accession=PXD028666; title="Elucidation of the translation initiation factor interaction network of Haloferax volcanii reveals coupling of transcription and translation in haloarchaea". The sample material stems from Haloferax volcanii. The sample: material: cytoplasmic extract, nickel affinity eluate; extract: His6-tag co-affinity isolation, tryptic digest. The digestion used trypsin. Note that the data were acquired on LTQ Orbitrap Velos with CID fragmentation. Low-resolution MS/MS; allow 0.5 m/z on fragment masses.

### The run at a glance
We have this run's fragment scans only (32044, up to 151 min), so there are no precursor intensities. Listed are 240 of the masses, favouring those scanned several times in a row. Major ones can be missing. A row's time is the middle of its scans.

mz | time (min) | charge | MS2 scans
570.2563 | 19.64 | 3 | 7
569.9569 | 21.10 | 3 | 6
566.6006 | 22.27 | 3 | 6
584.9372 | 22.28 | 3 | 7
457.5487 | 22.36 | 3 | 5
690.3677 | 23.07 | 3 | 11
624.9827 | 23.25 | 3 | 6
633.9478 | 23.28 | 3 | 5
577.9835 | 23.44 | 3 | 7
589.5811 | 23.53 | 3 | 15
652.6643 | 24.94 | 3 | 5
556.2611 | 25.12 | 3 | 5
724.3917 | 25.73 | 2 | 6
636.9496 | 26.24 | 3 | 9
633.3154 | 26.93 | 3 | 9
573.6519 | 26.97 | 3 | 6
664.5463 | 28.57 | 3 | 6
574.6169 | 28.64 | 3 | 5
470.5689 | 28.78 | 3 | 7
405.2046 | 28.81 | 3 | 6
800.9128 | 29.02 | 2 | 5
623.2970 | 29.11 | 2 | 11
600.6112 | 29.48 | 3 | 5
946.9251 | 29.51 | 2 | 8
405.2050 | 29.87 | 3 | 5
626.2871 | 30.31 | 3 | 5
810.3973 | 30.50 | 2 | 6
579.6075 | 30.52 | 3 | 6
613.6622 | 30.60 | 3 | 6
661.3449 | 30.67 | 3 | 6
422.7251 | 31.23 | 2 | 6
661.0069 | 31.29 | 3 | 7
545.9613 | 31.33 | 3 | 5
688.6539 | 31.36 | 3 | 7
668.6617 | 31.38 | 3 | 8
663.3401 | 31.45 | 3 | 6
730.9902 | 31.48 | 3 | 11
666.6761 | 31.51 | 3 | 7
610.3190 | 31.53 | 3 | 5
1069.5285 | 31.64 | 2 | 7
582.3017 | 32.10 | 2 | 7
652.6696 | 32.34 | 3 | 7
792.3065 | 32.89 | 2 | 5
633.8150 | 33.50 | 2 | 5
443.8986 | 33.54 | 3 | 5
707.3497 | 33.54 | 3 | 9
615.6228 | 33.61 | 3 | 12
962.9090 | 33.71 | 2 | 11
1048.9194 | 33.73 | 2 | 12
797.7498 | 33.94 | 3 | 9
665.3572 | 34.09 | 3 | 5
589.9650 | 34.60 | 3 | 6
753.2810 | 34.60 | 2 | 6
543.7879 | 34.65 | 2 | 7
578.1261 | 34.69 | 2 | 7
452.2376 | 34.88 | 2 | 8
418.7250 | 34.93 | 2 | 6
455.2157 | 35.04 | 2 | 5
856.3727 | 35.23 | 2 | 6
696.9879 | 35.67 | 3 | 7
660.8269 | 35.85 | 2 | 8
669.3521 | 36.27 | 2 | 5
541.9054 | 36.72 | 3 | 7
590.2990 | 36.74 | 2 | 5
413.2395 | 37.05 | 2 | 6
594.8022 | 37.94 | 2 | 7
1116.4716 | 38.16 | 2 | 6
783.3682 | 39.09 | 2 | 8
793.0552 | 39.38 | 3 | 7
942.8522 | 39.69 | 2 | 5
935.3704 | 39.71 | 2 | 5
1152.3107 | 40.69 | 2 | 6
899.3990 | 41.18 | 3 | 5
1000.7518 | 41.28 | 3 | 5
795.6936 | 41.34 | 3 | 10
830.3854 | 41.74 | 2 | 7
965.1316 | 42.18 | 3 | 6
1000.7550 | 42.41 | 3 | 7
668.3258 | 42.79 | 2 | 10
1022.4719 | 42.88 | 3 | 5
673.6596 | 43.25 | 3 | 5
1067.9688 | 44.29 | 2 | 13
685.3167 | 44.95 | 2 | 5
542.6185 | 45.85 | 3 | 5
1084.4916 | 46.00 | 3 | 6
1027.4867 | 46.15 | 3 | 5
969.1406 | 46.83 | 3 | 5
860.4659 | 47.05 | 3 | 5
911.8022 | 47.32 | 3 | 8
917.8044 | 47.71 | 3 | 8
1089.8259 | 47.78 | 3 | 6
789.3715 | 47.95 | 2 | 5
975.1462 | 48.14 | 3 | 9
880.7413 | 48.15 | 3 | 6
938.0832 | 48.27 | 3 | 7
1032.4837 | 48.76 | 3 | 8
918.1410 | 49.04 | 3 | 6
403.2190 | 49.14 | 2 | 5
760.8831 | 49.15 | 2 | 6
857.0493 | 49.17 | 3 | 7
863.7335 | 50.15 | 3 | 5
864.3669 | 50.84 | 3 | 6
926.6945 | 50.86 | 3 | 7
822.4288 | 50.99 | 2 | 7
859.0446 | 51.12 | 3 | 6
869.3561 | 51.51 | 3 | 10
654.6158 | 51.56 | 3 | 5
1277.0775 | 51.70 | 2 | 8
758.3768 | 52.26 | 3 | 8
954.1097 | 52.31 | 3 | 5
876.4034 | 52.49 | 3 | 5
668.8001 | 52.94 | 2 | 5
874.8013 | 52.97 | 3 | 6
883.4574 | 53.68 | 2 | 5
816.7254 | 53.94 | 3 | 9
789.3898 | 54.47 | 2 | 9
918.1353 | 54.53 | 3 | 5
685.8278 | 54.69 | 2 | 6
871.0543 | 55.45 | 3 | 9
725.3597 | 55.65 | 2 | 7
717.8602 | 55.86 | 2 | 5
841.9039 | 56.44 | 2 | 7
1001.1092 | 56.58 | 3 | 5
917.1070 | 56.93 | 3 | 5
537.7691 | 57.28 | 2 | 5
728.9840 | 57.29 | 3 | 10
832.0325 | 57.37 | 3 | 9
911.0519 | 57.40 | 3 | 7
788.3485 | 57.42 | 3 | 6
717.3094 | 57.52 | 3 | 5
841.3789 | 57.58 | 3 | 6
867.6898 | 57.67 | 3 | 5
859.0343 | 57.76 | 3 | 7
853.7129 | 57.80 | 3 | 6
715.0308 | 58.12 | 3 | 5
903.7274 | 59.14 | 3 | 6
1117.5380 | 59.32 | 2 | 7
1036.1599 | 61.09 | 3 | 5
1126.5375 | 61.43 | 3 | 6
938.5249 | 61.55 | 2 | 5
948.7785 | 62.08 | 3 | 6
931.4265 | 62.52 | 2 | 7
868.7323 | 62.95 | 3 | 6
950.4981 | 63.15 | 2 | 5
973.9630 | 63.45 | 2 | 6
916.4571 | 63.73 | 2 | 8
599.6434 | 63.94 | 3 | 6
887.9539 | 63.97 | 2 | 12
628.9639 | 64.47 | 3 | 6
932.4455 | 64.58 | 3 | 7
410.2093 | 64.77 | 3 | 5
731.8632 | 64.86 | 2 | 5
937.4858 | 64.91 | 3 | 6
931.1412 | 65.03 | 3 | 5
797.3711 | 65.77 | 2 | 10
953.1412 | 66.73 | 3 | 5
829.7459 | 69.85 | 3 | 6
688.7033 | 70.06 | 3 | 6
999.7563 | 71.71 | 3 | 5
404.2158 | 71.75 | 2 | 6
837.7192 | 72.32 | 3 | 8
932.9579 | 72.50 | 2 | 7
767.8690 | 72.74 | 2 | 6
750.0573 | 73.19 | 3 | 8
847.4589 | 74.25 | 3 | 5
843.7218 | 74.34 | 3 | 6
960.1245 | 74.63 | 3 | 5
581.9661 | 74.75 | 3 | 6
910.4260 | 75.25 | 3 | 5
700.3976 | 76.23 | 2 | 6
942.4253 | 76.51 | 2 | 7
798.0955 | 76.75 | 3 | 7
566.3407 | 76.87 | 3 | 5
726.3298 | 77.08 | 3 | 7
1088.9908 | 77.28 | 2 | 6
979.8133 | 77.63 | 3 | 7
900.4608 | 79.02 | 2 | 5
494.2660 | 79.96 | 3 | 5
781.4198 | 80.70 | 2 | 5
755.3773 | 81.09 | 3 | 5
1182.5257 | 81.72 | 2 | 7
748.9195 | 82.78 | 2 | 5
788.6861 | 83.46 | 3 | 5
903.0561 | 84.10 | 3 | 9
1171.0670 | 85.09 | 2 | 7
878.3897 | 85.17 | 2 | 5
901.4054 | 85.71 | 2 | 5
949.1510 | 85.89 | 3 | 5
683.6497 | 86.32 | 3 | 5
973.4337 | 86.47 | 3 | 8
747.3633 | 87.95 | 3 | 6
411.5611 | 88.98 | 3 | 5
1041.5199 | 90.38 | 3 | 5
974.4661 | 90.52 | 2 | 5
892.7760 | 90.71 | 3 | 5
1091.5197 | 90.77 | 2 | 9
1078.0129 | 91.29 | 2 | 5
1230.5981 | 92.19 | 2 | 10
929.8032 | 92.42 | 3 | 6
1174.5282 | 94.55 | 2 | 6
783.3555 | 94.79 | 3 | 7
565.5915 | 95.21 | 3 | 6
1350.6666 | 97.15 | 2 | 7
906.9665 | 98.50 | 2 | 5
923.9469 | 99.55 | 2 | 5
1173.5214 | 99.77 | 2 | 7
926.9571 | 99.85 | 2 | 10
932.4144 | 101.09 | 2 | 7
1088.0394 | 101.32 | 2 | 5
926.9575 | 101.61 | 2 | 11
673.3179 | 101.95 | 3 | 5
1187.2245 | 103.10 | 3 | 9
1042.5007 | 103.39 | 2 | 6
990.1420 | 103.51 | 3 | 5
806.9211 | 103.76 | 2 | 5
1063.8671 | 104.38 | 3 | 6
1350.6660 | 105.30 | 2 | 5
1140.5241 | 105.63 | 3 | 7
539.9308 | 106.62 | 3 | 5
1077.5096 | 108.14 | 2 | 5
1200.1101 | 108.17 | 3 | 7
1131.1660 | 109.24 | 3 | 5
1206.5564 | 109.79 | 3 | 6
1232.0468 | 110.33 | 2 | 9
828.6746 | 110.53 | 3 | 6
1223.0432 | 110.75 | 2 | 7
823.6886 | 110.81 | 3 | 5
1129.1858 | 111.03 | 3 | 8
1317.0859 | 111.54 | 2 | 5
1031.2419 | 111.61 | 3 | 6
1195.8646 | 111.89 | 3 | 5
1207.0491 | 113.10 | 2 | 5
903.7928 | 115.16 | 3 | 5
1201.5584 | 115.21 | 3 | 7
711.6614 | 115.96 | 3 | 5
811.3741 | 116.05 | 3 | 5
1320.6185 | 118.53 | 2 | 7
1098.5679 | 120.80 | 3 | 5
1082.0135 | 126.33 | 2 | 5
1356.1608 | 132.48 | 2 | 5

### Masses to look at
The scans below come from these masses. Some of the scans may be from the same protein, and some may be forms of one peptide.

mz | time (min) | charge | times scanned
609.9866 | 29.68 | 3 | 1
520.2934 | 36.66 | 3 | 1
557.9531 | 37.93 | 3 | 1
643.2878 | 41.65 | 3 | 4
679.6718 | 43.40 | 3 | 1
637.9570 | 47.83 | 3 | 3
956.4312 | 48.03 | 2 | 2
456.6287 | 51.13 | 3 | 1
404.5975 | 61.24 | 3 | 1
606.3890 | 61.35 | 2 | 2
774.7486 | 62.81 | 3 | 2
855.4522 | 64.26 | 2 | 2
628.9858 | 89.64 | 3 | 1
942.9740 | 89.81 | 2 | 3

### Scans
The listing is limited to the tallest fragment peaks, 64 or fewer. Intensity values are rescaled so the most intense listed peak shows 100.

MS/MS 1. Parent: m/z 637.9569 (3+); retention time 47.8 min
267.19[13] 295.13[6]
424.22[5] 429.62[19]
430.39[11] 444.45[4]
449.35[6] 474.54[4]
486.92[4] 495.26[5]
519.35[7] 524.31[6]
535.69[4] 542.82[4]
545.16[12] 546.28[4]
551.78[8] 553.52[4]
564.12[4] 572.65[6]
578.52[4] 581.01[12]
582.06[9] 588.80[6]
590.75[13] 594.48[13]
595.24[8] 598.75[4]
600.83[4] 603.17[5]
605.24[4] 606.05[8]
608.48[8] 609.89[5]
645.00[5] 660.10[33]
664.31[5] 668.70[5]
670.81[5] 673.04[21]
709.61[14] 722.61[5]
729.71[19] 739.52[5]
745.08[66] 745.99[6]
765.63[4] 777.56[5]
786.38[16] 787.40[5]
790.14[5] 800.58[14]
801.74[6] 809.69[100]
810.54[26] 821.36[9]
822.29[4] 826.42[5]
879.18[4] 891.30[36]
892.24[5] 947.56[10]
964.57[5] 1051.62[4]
Best match: MYEAVYAHPDGESTVSR [very high]
Source protein: Ribonuclease P protein component 3 (rnp3, A0A8T5D078)
Ion assignments:
947.56: y9
542.82: y10 2+
660.10: y12 2+
709.61: y13 2+
745.08: y14 2+
809.69: y15 2+
891.30: y16 2+
295.13: b2
424.22: b3
495.26: b4
800.58: y15-H2O 2+
267.19: a2
594.48: y16 3+ or b5

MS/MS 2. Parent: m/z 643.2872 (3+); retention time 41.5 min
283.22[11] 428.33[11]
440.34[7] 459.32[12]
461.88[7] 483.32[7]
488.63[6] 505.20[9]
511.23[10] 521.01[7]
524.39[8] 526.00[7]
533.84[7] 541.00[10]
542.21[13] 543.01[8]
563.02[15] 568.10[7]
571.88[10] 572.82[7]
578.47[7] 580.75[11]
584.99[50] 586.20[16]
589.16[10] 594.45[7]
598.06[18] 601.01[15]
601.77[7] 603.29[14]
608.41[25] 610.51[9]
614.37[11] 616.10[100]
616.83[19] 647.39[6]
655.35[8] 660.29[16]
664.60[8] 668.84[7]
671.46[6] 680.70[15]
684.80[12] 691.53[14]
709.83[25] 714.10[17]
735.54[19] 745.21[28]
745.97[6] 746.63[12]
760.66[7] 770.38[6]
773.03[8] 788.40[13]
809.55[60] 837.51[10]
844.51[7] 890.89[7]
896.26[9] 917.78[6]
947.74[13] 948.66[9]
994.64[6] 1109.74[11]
Relative to scan 1, this peptide measures about 15.99 Da heavier. Recurring here: that scan's y13 2+, y15 2+ and y16 2+. Moved by the same mass: scan 1's b4 to 511.23.
Best match: M[Oxidation]YEAVYAHPDGESTVSR [very high]
Source protein: Ribonuclease P protein component 3 (rnp3, A0A8T5D078)
Ion assignments:
735.54: y7
578.47: y11 2+
709.83: y13 2+
809.55: y15 2+
890.89: y16 2+
594.45: y16 3+
511.23: b4
844.51: b7
616.83: b11-H2O 2+
283.22: a2
660.29: y6-H2O or y12 2+
745.21: y14 2+ or a6

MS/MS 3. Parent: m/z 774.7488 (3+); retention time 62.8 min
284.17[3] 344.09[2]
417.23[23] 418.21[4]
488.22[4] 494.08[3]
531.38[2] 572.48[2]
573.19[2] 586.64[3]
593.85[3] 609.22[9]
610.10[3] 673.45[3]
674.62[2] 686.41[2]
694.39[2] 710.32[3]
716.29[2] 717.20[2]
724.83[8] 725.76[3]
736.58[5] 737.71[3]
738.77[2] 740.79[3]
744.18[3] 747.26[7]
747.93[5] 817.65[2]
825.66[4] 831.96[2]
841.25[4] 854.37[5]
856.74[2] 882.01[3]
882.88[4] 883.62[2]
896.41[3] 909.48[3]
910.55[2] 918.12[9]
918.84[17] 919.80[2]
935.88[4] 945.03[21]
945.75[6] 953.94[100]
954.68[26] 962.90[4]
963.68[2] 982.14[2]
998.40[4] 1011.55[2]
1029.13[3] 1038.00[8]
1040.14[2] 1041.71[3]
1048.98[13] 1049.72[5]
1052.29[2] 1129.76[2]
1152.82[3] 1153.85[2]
Best match: ILTAGGKLPLTKQQAEGGAAPADD [very high]
Source protein: Aconitate hydratase (JK351_12375, A0A8T5CD12)
Ion assignments:
417.23: y4
488.22: y5
1048.98: y22 2+
825.66: b16 2+
918.12: b19 2+
953.94: b20 2+
945.03: b20-NH3 2+ or b20-H2O 2+
418.21: y4 isotope

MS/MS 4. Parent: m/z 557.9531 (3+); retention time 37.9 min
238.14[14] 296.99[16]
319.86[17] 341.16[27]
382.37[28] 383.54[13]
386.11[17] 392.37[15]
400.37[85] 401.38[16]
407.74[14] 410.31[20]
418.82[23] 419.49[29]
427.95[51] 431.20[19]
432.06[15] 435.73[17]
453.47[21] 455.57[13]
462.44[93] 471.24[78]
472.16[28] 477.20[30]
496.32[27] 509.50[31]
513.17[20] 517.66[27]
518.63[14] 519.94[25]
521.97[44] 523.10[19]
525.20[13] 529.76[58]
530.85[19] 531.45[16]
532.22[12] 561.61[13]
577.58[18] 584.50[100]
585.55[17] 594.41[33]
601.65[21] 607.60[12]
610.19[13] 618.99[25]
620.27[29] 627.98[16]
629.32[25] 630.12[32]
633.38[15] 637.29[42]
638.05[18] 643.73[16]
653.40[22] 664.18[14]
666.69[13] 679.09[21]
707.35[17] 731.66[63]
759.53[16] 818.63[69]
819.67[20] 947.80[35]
Best match: NREHTSESFIAPGVK [very high]
Source protein: Ribonuclease P protein component 3 (rnp3, A0A8T5D078)
Ion assignments:
584.50: y6
731.66: y7
818.63: y8
947.80: y9
319.86: b5 2+
427.95: b7 2+
601.65: b10 2+
382.37: y4-H2O or b3-H2O
400.37: y4 or b3
471.24: b8 2+ or y5
627.98: b11-H2O 2+ or y12-H2O 2+
637.29: y12 2+ or b11 2+
585.55: y6 isotope
819.67: y8 isotope

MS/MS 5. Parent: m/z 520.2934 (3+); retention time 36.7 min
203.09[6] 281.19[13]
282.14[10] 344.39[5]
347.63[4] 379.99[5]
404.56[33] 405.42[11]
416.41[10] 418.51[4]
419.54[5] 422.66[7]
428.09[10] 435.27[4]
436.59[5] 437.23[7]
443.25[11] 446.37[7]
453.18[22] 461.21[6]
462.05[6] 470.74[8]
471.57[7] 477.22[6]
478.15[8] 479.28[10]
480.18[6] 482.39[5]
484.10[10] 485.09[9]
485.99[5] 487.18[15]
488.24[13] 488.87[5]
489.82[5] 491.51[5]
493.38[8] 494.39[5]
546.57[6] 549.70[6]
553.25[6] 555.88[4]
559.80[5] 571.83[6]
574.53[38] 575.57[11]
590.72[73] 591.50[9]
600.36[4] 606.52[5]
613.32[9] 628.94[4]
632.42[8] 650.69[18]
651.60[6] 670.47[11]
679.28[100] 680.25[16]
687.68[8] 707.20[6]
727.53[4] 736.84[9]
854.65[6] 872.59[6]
Best match: SDGGTRVQAISALRK [very high]
Source protein: Ribonuclease P protein component 3 (rnp3, A0A8T5D078)
Ion assignments:
416.41: y3
574.53: y5
687.68: y6
379.99: y7 2+
650.69: y12 2+
679.28: y13 2+
453.18: y13 3+
736.84: y14 2+
203.09: b2
872.59: b9
628.94: b13 2+
707.20: b14 2+
575.57: y5 isotope

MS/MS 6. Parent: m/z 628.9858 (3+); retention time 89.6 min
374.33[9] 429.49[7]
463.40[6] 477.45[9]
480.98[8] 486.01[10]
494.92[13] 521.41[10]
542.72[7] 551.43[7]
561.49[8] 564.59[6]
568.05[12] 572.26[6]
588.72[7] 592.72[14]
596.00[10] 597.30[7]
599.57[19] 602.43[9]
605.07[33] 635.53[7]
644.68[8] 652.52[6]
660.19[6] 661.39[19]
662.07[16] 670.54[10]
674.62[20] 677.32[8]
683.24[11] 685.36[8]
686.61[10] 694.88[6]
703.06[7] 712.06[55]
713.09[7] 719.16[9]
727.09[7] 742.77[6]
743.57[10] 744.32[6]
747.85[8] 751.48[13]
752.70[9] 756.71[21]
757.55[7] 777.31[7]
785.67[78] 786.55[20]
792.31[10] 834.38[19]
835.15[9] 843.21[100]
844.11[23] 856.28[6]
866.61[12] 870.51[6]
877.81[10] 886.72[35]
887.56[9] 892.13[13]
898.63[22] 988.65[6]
Best match: LSDFTLSRVDETFAQR [very high]
Source protein: Aconitate hydratase (JK351_12375, A0A8T5CD12)
Ion assignments:
374.33: y3
521.41: y4
751.48: y6
866.61: y7
561.49: y9 2+
605.07: y10 2+
661.39: y11 2+
712.06: y12 2+
785.67: y13 2+
843.21: y14 2+
886.72: y15 2+
463.40: b4
677.32: b6
568.05: b10 2+
683.24: b12 2+
756.71: b13 2+
792.31: b14 2+
856.28: b15 2+

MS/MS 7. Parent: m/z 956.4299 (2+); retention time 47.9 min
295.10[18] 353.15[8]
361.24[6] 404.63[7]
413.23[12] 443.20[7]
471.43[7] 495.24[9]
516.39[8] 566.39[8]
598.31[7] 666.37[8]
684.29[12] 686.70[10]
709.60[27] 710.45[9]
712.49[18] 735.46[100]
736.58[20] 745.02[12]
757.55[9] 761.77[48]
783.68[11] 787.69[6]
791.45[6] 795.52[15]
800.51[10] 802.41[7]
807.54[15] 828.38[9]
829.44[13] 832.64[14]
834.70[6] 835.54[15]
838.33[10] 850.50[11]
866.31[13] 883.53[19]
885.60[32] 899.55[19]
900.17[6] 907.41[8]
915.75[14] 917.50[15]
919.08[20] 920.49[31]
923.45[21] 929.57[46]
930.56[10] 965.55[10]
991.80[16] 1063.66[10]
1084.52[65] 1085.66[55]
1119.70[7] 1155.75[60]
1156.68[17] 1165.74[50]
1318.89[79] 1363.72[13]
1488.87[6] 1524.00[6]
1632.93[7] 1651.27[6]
The same neutral mass as scan 1, in a different charge state and at about the same time. Shared peaks include that scan's b2, b4, y13 2+ and y14 2+.
Best match: MYEAVYAHPDGESTVSR [very high]
Source protein: Ribonuclease P protein component 3 (rnp3, A0A8T5D078)
Ion assignments:
361.24: y3
735.46: y7
850.50: y8
1084.52: y10
1155.75: y11
1318.89: y12
709.60: y13 2+
1488.87: y14
745.02: y14 2+
295.10: b2
495.24: b4
757.55: b6
828.38: b7
965.55: b8
1363.72: b12
1632.93: b15-H2O
566.39: a5
800.51: a7 or y15-H2O 2+
736.58: y7 isotope
1085.66: y10 isotope
1156.68: y11 isotope

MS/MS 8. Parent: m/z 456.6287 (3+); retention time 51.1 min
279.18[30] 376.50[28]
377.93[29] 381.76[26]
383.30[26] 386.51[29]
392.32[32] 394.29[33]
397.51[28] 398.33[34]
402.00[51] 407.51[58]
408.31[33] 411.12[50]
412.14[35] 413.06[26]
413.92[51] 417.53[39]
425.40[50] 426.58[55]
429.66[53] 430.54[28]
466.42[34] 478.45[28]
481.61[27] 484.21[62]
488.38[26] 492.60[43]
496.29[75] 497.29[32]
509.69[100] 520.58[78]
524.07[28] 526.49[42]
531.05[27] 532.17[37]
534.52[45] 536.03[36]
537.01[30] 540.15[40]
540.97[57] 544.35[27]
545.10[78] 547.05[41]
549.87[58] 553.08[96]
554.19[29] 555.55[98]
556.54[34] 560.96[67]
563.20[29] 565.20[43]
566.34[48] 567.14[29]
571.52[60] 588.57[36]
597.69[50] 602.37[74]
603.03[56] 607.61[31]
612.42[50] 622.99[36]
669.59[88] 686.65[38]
Best match: RILTAGGKLPLTK [very high]
Source protein: Aconitate hydratase (JK351_12375, A0A8T5CD12)
Ion assignments:
571.52: y5
407.51: y8 2+
549.87: y11 2+
383.30: b3
555.55: b5
612.42: b6
669.59: b7
560.96: b11 2+
556.54: b5 isotope

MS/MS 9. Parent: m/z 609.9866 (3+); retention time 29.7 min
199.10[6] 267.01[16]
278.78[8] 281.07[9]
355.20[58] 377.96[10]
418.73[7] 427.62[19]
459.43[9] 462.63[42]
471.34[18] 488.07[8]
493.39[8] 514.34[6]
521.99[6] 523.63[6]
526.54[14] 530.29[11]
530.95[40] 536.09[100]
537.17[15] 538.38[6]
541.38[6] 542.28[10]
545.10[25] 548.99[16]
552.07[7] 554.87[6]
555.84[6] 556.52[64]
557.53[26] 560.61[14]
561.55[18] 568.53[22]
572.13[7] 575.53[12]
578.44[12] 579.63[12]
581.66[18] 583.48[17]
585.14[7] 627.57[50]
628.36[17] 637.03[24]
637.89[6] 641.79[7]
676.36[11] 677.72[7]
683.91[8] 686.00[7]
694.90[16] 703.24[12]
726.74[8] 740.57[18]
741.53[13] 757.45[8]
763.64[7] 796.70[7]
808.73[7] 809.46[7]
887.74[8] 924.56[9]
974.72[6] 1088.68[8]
Against scan 4, the neutral mass is about 156.10 Da heavier. Moved by the same mass: scan 4's y6 to 740.57 (y7 here), y7 to 887.74 (y8 here), y8 to 974.72 (y9 here).
Best match: NREHTSESFIAPGVKR [very high]
Source protein: Ribonuclease P protein component 3 (rnp3, A0A8T5D078)
Ion assignments:
459.43: y4
556.52: y5
278.78: y5 2+
627.57: y6
740.57: y7
887.74: y8
974.72: y9
488.07: y9 2+
471.34: b8 2+
1088.68: b9
545.10: b9 2+
637.03: b11 2+
763.64: b14 2+
462.63: b8-H2O 2+
536.09: b9-H2O 2+
557.53: y5 isotope

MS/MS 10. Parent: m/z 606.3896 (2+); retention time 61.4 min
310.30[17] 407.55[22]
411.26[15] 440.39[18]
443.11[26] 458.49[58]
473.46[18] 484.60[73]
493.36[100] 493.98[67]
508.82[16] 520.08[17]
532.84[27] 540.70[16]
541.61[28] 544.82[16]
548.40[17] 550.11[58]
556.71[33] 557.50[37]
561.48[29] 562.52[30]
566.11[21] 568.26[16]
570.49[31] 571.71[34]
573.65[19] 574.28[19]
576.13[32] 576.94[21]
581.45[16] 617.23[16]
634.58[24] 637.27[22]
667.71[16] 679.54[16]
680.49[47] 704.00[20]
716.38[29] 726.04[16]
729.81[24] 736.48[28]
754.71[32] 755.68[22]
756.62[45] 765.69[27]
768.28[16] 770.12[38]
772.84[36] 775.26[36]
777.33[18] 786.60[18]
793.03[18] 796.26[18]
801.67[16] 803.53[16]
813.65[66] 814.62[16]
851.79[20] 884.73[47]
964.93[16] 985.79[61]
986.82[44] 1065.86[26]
Against scan 8, the neutral mass is about 156.10 Da lighter. Shared peaks include scan 8's y5, y8 2+ and y11 2+.
Best match: ILTAGGKLPLTK [very high]
Source protein: Aconitate hydratase (JK351_12375, A0A8T5CD12)
Ion assignments:
458.49: y4
571.71: y5
756.62: y7
813.65: y8
407.55: y8 2+
884.73: y9
443.11: y9 2+
985.79: y10
550.11: y11 2+
754.71: b8
851.79: b9
1065.86: b11
310.30: b3-H2O
814.62: y8 isotope
986.82: y10 isotope

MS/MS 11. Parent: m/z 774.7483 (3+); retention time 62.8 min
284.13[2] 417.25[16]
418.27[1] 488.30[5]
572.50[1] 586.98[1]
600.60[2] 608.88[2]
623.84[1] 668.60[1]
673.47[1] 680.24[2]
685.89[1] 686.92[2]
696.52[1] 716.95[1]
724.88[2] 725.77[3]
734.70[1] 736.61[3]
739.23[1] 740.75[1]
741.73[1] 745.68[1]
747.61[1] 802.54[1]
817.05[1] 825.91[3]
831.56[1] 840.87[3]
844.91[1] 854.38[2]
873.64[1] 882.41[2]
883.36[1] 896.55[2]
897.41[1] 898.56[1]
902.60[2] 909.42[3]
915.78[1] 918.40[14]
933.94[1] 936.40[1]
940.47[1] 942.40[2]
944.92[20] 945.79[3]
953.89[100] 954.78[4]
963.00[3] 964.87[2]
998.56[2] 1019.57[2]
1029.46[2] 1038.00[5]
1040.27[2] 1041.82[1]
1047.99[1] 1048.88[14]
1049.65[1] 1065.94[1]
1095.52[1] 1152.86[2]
Same precursor as scan 3 and at about the same time. Shared peaks include that scan's b19 2+, b20 2+, y4, y5 and y22 2+.
Best match: ILTAGGKLPLTKQQAEGGAAPADD [very high]
Source protein: Aconitate hydratase (JK351_12375, A0A8T5CD12)
Ion assignments:
417.25: y4
488.30: y5
1048.88: y22 2+
725.77: b14 2+
854.38: b17 2+
918.40: b19 2+
953.89: b20 2+
896.55: y18-H2O 2+
944.92: b20-H2O 2+ or b20-NH3 2+
418.27: y4 isotope

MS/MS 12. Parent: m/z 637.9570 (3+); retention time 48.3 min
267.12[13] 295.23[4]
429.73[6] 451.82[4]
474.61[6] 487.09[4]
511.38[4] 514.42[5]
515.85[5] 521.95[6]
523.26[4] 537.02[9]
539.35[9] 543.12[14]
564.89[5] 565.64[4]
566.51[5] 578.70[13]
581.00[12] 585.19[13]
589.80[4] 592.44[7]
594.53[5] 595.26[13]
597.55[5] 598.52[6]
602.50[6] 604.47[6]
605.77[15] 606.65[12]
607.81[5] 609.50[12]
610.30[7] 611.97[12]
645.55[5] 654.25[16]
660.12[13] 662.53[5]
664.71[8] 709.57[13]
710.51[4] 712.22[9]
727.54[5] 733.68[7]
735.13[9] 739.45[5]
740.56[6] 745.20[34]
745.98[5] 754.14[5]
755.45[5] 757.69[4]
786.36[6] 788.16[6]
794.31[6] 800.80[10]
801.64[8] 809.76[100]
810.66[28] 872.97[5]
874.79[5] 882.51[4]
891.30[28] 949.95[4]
Same precursor as scan 1 and at about the same time. Recurring here: scan 1's b2, y10 2+, y12 2+, y13 2+, y14 2+, y15 2+ and y16 2+.
Best match: MYEAVYAHPDGESTVSR [very high]
Source protein: Ribonuclease P protein component 3 (rnp3, A0A8T5D078)
Ion assignments:
735.13: y7
543.12: y10 2+
578.70: y11 2+
660.12: y12 2+
709.57: y13 2+
745.20: y14 2+
809.76: y15 2+
891.30: y16 2+
295.23: b2
267.12: a2

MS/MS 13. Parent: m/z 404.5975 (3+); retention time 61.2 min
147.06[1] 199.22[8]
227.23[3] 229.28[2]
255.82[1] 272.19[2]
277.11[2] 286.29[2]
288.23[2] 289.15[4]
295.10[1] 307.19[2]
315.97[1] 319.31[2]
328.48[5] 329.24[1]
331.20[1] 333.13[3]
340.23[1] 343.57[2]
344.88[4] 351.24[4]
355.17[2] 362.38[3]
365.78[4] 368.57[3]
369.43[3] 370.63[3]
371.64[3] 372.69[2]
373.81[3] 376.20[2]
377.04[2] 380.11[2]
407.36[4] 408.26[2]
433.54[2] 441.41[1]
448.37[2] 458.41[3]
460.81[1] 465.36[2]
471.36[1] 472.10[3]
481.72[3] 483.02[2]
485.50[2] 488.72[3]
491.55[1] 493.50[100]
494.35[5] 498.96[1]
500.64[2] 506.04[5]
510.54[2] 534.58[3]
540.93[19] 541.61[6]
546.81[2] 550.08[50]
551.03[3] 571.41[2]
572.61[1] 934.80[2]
Same neutral mass as scan 10, in a different charge state and at about the same time. The peaks in common include scan 10's y4, y8 2+ and y11 2+.
Best match: ILTAGGKLPLTK [very high]
Source protein: Aconitate hydratase (JK351_12375, A0A8T5CD12)
Ion assignments:
458.41: y4
407.36: y8 2+
493.50: y10 2+
550.08: y11 2+
227.23: b2
328.48: b3
483.02: b10 2+
540.93: y11-H2O 2+
199.22: a2

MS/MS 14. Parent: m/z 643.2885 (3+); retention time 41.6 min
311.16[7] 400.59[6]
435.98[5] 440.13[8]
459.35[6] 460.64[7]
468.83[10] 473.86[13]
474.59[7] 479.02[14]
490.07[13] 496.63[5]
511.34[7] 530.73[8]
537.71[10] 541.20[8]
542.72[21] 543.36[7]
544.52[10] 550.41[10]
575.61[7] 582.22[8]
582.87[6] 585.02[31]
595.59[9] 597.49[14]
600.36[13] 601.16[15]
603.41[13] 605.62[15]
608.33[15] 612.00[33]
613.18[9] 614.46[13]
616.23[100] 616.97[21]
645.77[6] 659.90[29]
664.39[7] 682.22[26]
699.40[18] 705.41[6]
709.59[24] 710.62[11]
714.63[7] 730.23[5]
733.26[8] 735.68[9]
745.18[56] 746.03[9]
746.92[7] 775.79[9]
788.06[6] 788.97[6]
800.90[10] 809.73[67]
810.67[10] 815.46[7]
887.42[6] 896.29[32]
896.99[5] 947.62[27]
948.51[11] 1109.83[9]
Same precursor as scan 2 and at about the same time. Recurring here: that scan's b4, y13 2+ and y15 2+.
Best match: M[Oxidation]YEAVYAHPDGESTVSR [high]
Source protein: Ribonuclease P protein component 3 (rnp3, A0A8T5D078)
Ion assignments:
947.62: y9
542.72: y10 2+
659.90: y12 2+
709.59: y13 2+
745.18: y14 2+
809.73: y15 2+
311.16: b2
440.13: b3
511.34: b4
597.49: b10 2+
530.73: b9-H2O 2+
616.97: b11-H2O 2+
582.22: a5
948.51: y9 isotope

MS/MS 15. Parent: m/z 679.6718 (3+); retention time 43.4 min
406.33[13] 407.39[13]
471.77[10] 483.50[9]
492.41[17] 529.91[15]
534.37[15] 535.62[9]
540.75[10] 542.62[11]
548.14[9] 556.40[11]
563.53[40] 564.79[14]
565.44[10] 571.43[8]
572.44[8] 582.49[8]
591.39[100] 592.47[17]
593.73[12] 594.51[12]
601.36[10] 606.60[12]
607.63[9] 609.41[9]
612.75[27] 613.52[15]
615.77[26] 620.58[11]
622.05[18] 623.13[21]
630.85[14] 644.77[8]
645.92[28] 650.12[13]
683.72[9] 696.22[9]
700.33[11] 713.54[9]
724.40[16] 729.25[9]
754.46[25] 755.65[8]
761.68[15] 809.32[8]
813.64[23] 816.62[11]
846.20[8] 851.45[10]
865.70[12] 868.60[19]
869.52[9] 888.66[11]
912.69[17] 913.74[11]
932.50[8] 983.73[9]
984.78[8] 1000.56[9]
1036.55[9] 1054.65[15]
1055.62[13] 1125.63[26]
Best match: AKEAGSGVLVAGENYGQGSSR [very high]
Source protein: Aconitate hydratase (JK351_12375, A0A8T5CD12)
Ion assignments:
406.33: y4
534.37: y5
591.39: y6
754.46: y7
868.60: y8
1054.65: y10
1125.63: y11
563.53: y11 2+
601.36: b7
813.64: b9
912.69: b10
492.41: b11 2+
816.62: b17 2+
888.66: b19 2+
851.45: y8-NH3
846.20: y18-H2O 2+
983.73: y20 2+ or b11
592.47: y6 isotope
755.65: y7 isotope
869.52: y8 isotope
913.74: b10 isotope

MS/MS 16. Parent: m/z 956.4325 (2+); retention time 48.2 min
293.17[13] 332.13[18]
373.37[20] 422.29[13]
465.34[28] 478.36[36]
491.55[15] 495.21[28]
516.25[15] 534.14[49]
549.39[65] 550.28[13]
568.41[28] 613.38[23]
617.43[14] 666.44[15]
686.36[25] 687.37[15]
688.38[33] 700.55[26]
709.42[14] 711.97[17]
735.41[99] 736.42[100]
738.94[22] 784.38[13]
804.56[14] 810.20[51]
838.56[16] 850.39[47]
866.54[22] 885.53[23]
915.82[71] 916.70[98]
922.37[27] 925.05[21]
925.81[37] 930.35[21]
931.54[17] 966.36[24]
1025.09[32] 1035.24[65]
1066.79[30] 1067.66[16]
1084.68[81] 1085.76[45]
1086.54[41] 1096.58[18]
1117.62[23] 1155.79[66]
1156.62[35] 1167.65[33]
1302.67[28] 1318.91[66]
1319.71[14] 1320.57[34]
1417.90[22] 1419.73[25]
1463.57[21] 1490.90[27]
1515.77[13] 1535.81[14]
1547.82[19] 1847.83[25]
Same precursor as scan 7 and at about the same time. The peaks in common include that scan's b4, y7, y8, y10, y11, y12 and y13 2+.
Best match: MYEAVYAHPDGESTVSR [very high]
Source protein: Ribonuclease P protein component 3 (rnp3, A0A8T5D078)
Ion assignments:
549.39: y5
735.41: y7
850.39: y8
1084.68: y10
1155.79: y11
1318.91: y12
1417.90: y13
709.42: y13 2+
495.21: b4
465.34: y9-H2O 2+
700.55: y13-H2O 2+
550.28: y5 isotope
1085.76: y10 isotope
1156.62: y11 isotope
1319.71: y12 isotope

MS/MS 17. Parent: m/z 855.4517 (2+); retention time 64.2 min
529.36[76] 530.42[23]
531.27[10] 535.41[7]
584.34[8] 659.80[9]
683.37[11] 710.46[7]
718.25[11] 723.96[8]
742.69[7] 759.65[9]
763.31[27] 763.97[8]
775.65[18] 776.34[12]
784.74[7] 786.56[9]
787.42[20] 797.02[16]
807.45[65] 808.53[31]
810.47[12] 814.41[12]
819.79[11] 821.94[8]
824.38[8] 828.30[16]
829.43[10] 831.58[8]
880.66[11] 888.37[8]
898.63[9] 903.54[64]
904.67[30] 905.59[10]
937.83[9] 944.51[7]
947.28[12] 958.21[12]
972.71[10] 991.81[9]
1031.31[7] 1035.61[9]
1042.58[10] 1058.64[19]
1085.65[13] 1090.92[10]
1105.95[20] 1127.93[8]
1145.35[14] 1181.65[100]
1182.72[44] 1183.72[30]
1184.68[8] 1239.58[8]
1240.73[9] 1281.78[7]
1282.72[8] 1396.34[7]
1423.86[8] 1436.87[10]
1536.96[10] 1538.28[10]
Best match: VAVAAGRYDYDGVVVR [high]
Source protein: Ribonuclease P protein component 3 (rnp3, A0A8T5D078)
Ion assignments:
529.36: y5
807.45: y7
1085.65: y9
903.54: b9
1181.65: b11
1436.87: b14
1281.78: y11-NH3
530.42: y5 isotope
808.53: y7 isotope
904.67: b9 isotope
1182.72: b11 isotope

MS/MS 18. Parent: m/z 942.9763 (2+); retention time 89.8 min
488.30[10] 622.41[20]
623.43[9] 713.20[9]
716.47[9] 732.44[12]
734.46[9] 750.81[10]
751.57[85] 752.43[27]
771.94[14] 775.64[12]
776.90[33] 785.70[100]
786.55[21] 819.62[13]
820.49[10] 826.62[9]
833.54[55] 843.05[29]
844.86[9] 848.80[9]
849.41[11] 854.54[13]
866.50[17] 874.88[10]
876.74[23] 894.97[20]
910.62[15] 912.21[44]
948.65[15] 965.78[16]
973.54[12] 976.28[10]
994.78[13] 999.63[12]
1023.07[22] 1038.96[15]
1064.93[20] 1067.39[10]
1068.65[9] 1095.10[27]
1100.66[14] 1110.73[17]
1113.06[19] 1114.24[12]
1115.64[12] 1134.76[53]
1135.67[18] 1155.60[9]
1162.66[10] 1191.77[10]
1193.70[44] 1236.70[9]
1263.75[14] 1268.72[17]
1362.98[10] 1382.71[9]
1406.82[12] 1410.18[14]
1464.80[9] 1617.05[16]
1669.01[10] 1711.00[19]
Same neutral mass as scan 6, in a different charge state and at about the same time. The peaks in common include scan 6's y6, y7, y13 2+ and y14 2+.
Best match: LSDFTLSRVDETFAQR [high]
Source protein: Aconitate hydratase (JK351_12375, A0A8T5CD12)
Ion assignments:
622.41: y5
751.57: y6
866.50: y7
785.70: y13 2+
843.05: y14 2+
1134.76: b10
1263.75: b11
1711.00: b15
734.46: y6-NH3
1191.77: y10-NH3
623.43: y5 isotope
752.43: y6 isotope
1135.67: b10 isotope

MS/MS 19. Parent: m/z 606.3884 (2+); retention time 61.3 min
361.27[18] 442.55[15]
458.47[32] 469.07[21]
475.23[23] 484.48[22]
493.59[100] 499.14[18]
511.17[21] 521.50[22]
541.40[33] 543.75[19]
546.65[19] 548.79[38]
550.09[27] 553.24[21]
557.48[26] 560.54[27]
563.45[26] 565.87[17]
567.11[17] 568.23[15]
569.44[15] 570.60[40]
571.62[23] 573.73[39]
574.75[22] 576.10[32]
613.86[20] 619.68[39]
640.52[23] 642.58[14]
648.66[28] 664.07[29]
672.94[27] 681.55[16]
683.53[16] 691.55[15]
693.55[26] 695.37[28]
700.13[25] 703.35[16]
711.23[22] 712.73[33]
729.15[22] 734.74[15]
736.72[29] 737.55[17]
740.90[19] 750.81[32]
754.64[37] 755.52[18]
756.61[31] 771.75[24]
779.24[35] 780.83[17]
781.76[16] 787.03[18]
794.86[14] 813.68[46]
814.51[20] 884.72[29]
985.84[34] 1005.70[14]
Same precursor as scan 10 and at about the same time. Shared peaks include scan 10's b8, y4, y7, y8, y9, y10 and y11 2+.
Best match: ILTAGGKLPLTK [very high]
Source protein: Aconitate hydratase (JK351_12375, A0A8T5CD12)
Ion assignments:
361.27: y3
458.47: y4
756.61: y7
813.68: y8
884.72: y9
985.84: y10
493.59: y10 2+
550.09: y11 2+
754.64: b8
681.55: y6-H2O
755.52: b8 isotope
814.51: y8 isotope

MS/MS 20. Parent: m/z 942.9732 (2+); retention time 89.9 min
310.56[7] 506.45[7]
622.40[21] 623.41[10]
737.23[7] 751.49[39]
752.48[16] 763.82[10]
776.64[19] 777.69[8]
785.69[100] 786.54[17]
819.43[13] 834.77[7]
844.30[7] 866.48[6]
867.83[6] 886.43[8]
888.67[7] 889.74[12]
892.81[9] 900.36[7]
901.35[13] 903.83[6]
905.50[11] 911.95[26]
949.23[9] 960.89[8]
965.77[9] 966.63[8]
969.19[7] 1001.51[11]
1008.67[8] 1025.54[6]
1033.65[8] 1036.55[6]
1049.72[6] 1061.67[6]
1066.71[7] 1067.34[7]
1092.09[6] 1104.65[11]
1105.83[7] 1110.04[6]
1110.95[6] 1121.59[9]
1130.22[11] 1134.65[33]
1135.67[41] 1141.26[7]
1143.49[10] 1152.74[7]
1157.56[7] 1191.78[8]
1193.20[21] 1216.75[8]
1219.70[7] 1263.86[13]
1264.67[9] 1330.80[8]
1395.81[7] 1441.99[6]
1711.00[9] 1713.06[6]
The same neutral mass as scan 6, at another charge and at about the same time. Recurring here: that scan's y6, y7, y13 2+ and y15 2+.
Best match: LSDFTLSRVDETFAQR [very high]
Source protein: Aconitate hydratase (JK351_12375, A0A8T5CD12)
Ion assignments:
622.40: y5
751.49: y6
866.48: y7
1121.59: y9
785.69: y13 2+
886.43: y15 2+
1134.65: b10
1263.86: b11
1711.00: b15
1104.65: y9-NH3
776.64: y13-H2O 2+
623.41: y5 isotope
752.48: y6 isotope
1105.83: y9-NH3 isotope
1264.67: b11 isotope

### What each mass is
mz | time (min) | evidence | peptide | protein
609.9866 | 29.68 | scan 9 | NREHTSESFIAPGVKR | rnp3
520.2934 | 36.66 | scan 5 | SDGGTRVQAISALRK | rnp3
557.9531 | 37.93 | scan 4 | NREHTSESFIAPGVK | rnp3
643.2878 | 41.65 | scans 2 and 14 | M[Oxidation]YEAVYAHPDGESTVSR | rnp3
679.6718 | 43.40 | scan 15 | AKEAGSGVLVAGENYGQGSSR | Aconitate hydratase (A0A8T5CD12)
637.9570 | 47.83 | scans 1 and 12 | MYEAVYAHPDGESTVSR | rnp3
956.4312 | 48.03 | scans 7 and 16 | MYEAVYAHPDGESTVSR | rnp3
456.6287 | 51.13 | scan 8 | RILTAGGKLPLTK | Aconitate hydratase (A0A8T5CD12)
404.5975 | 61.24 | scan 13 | ILTAGGKLPLTK | Aconitate hydratase (A0A8T5CD12)
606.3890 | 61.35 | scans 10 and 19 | ILTAGGKLPLTK | Aconitate hydratase (A0A8T5CD12)
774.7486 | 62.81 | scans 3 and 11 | ILTAGGKLPLTKQQAEGGAAPADD | Aconitate hydratase (A0A8T5CD12)
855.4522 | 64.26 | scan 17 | VAVAAGRYDYDGVVVR | rnp3
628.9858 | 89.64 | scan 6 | LSDFTLSRVDETFAQR | Aconitate hydratase (A0A8T5CD12)
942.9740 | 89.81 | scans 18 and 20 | LSDFTLSRVDETFAQR | Aconitate hydratase (A0A8T5CD12)

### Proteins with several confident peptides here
- Scans 1, 2, 4, 5, 7, 9, 12, 14, 16 and 17: 5 peptides of Ribonuclease P protein component 3 (rnp3, A0A8T5D078). These scans cover residues 1-33, 137-151 and 209-224 of its 231 residues.
- Scans 3, 6, 8, 10, 11, 13, 15, 18, 19 and 20: 5 peptides of Aconitate hydratase (JK351_12375, A0A8T5CD12). These scans cover residues 503-539 and 630-654 of its 654 residues.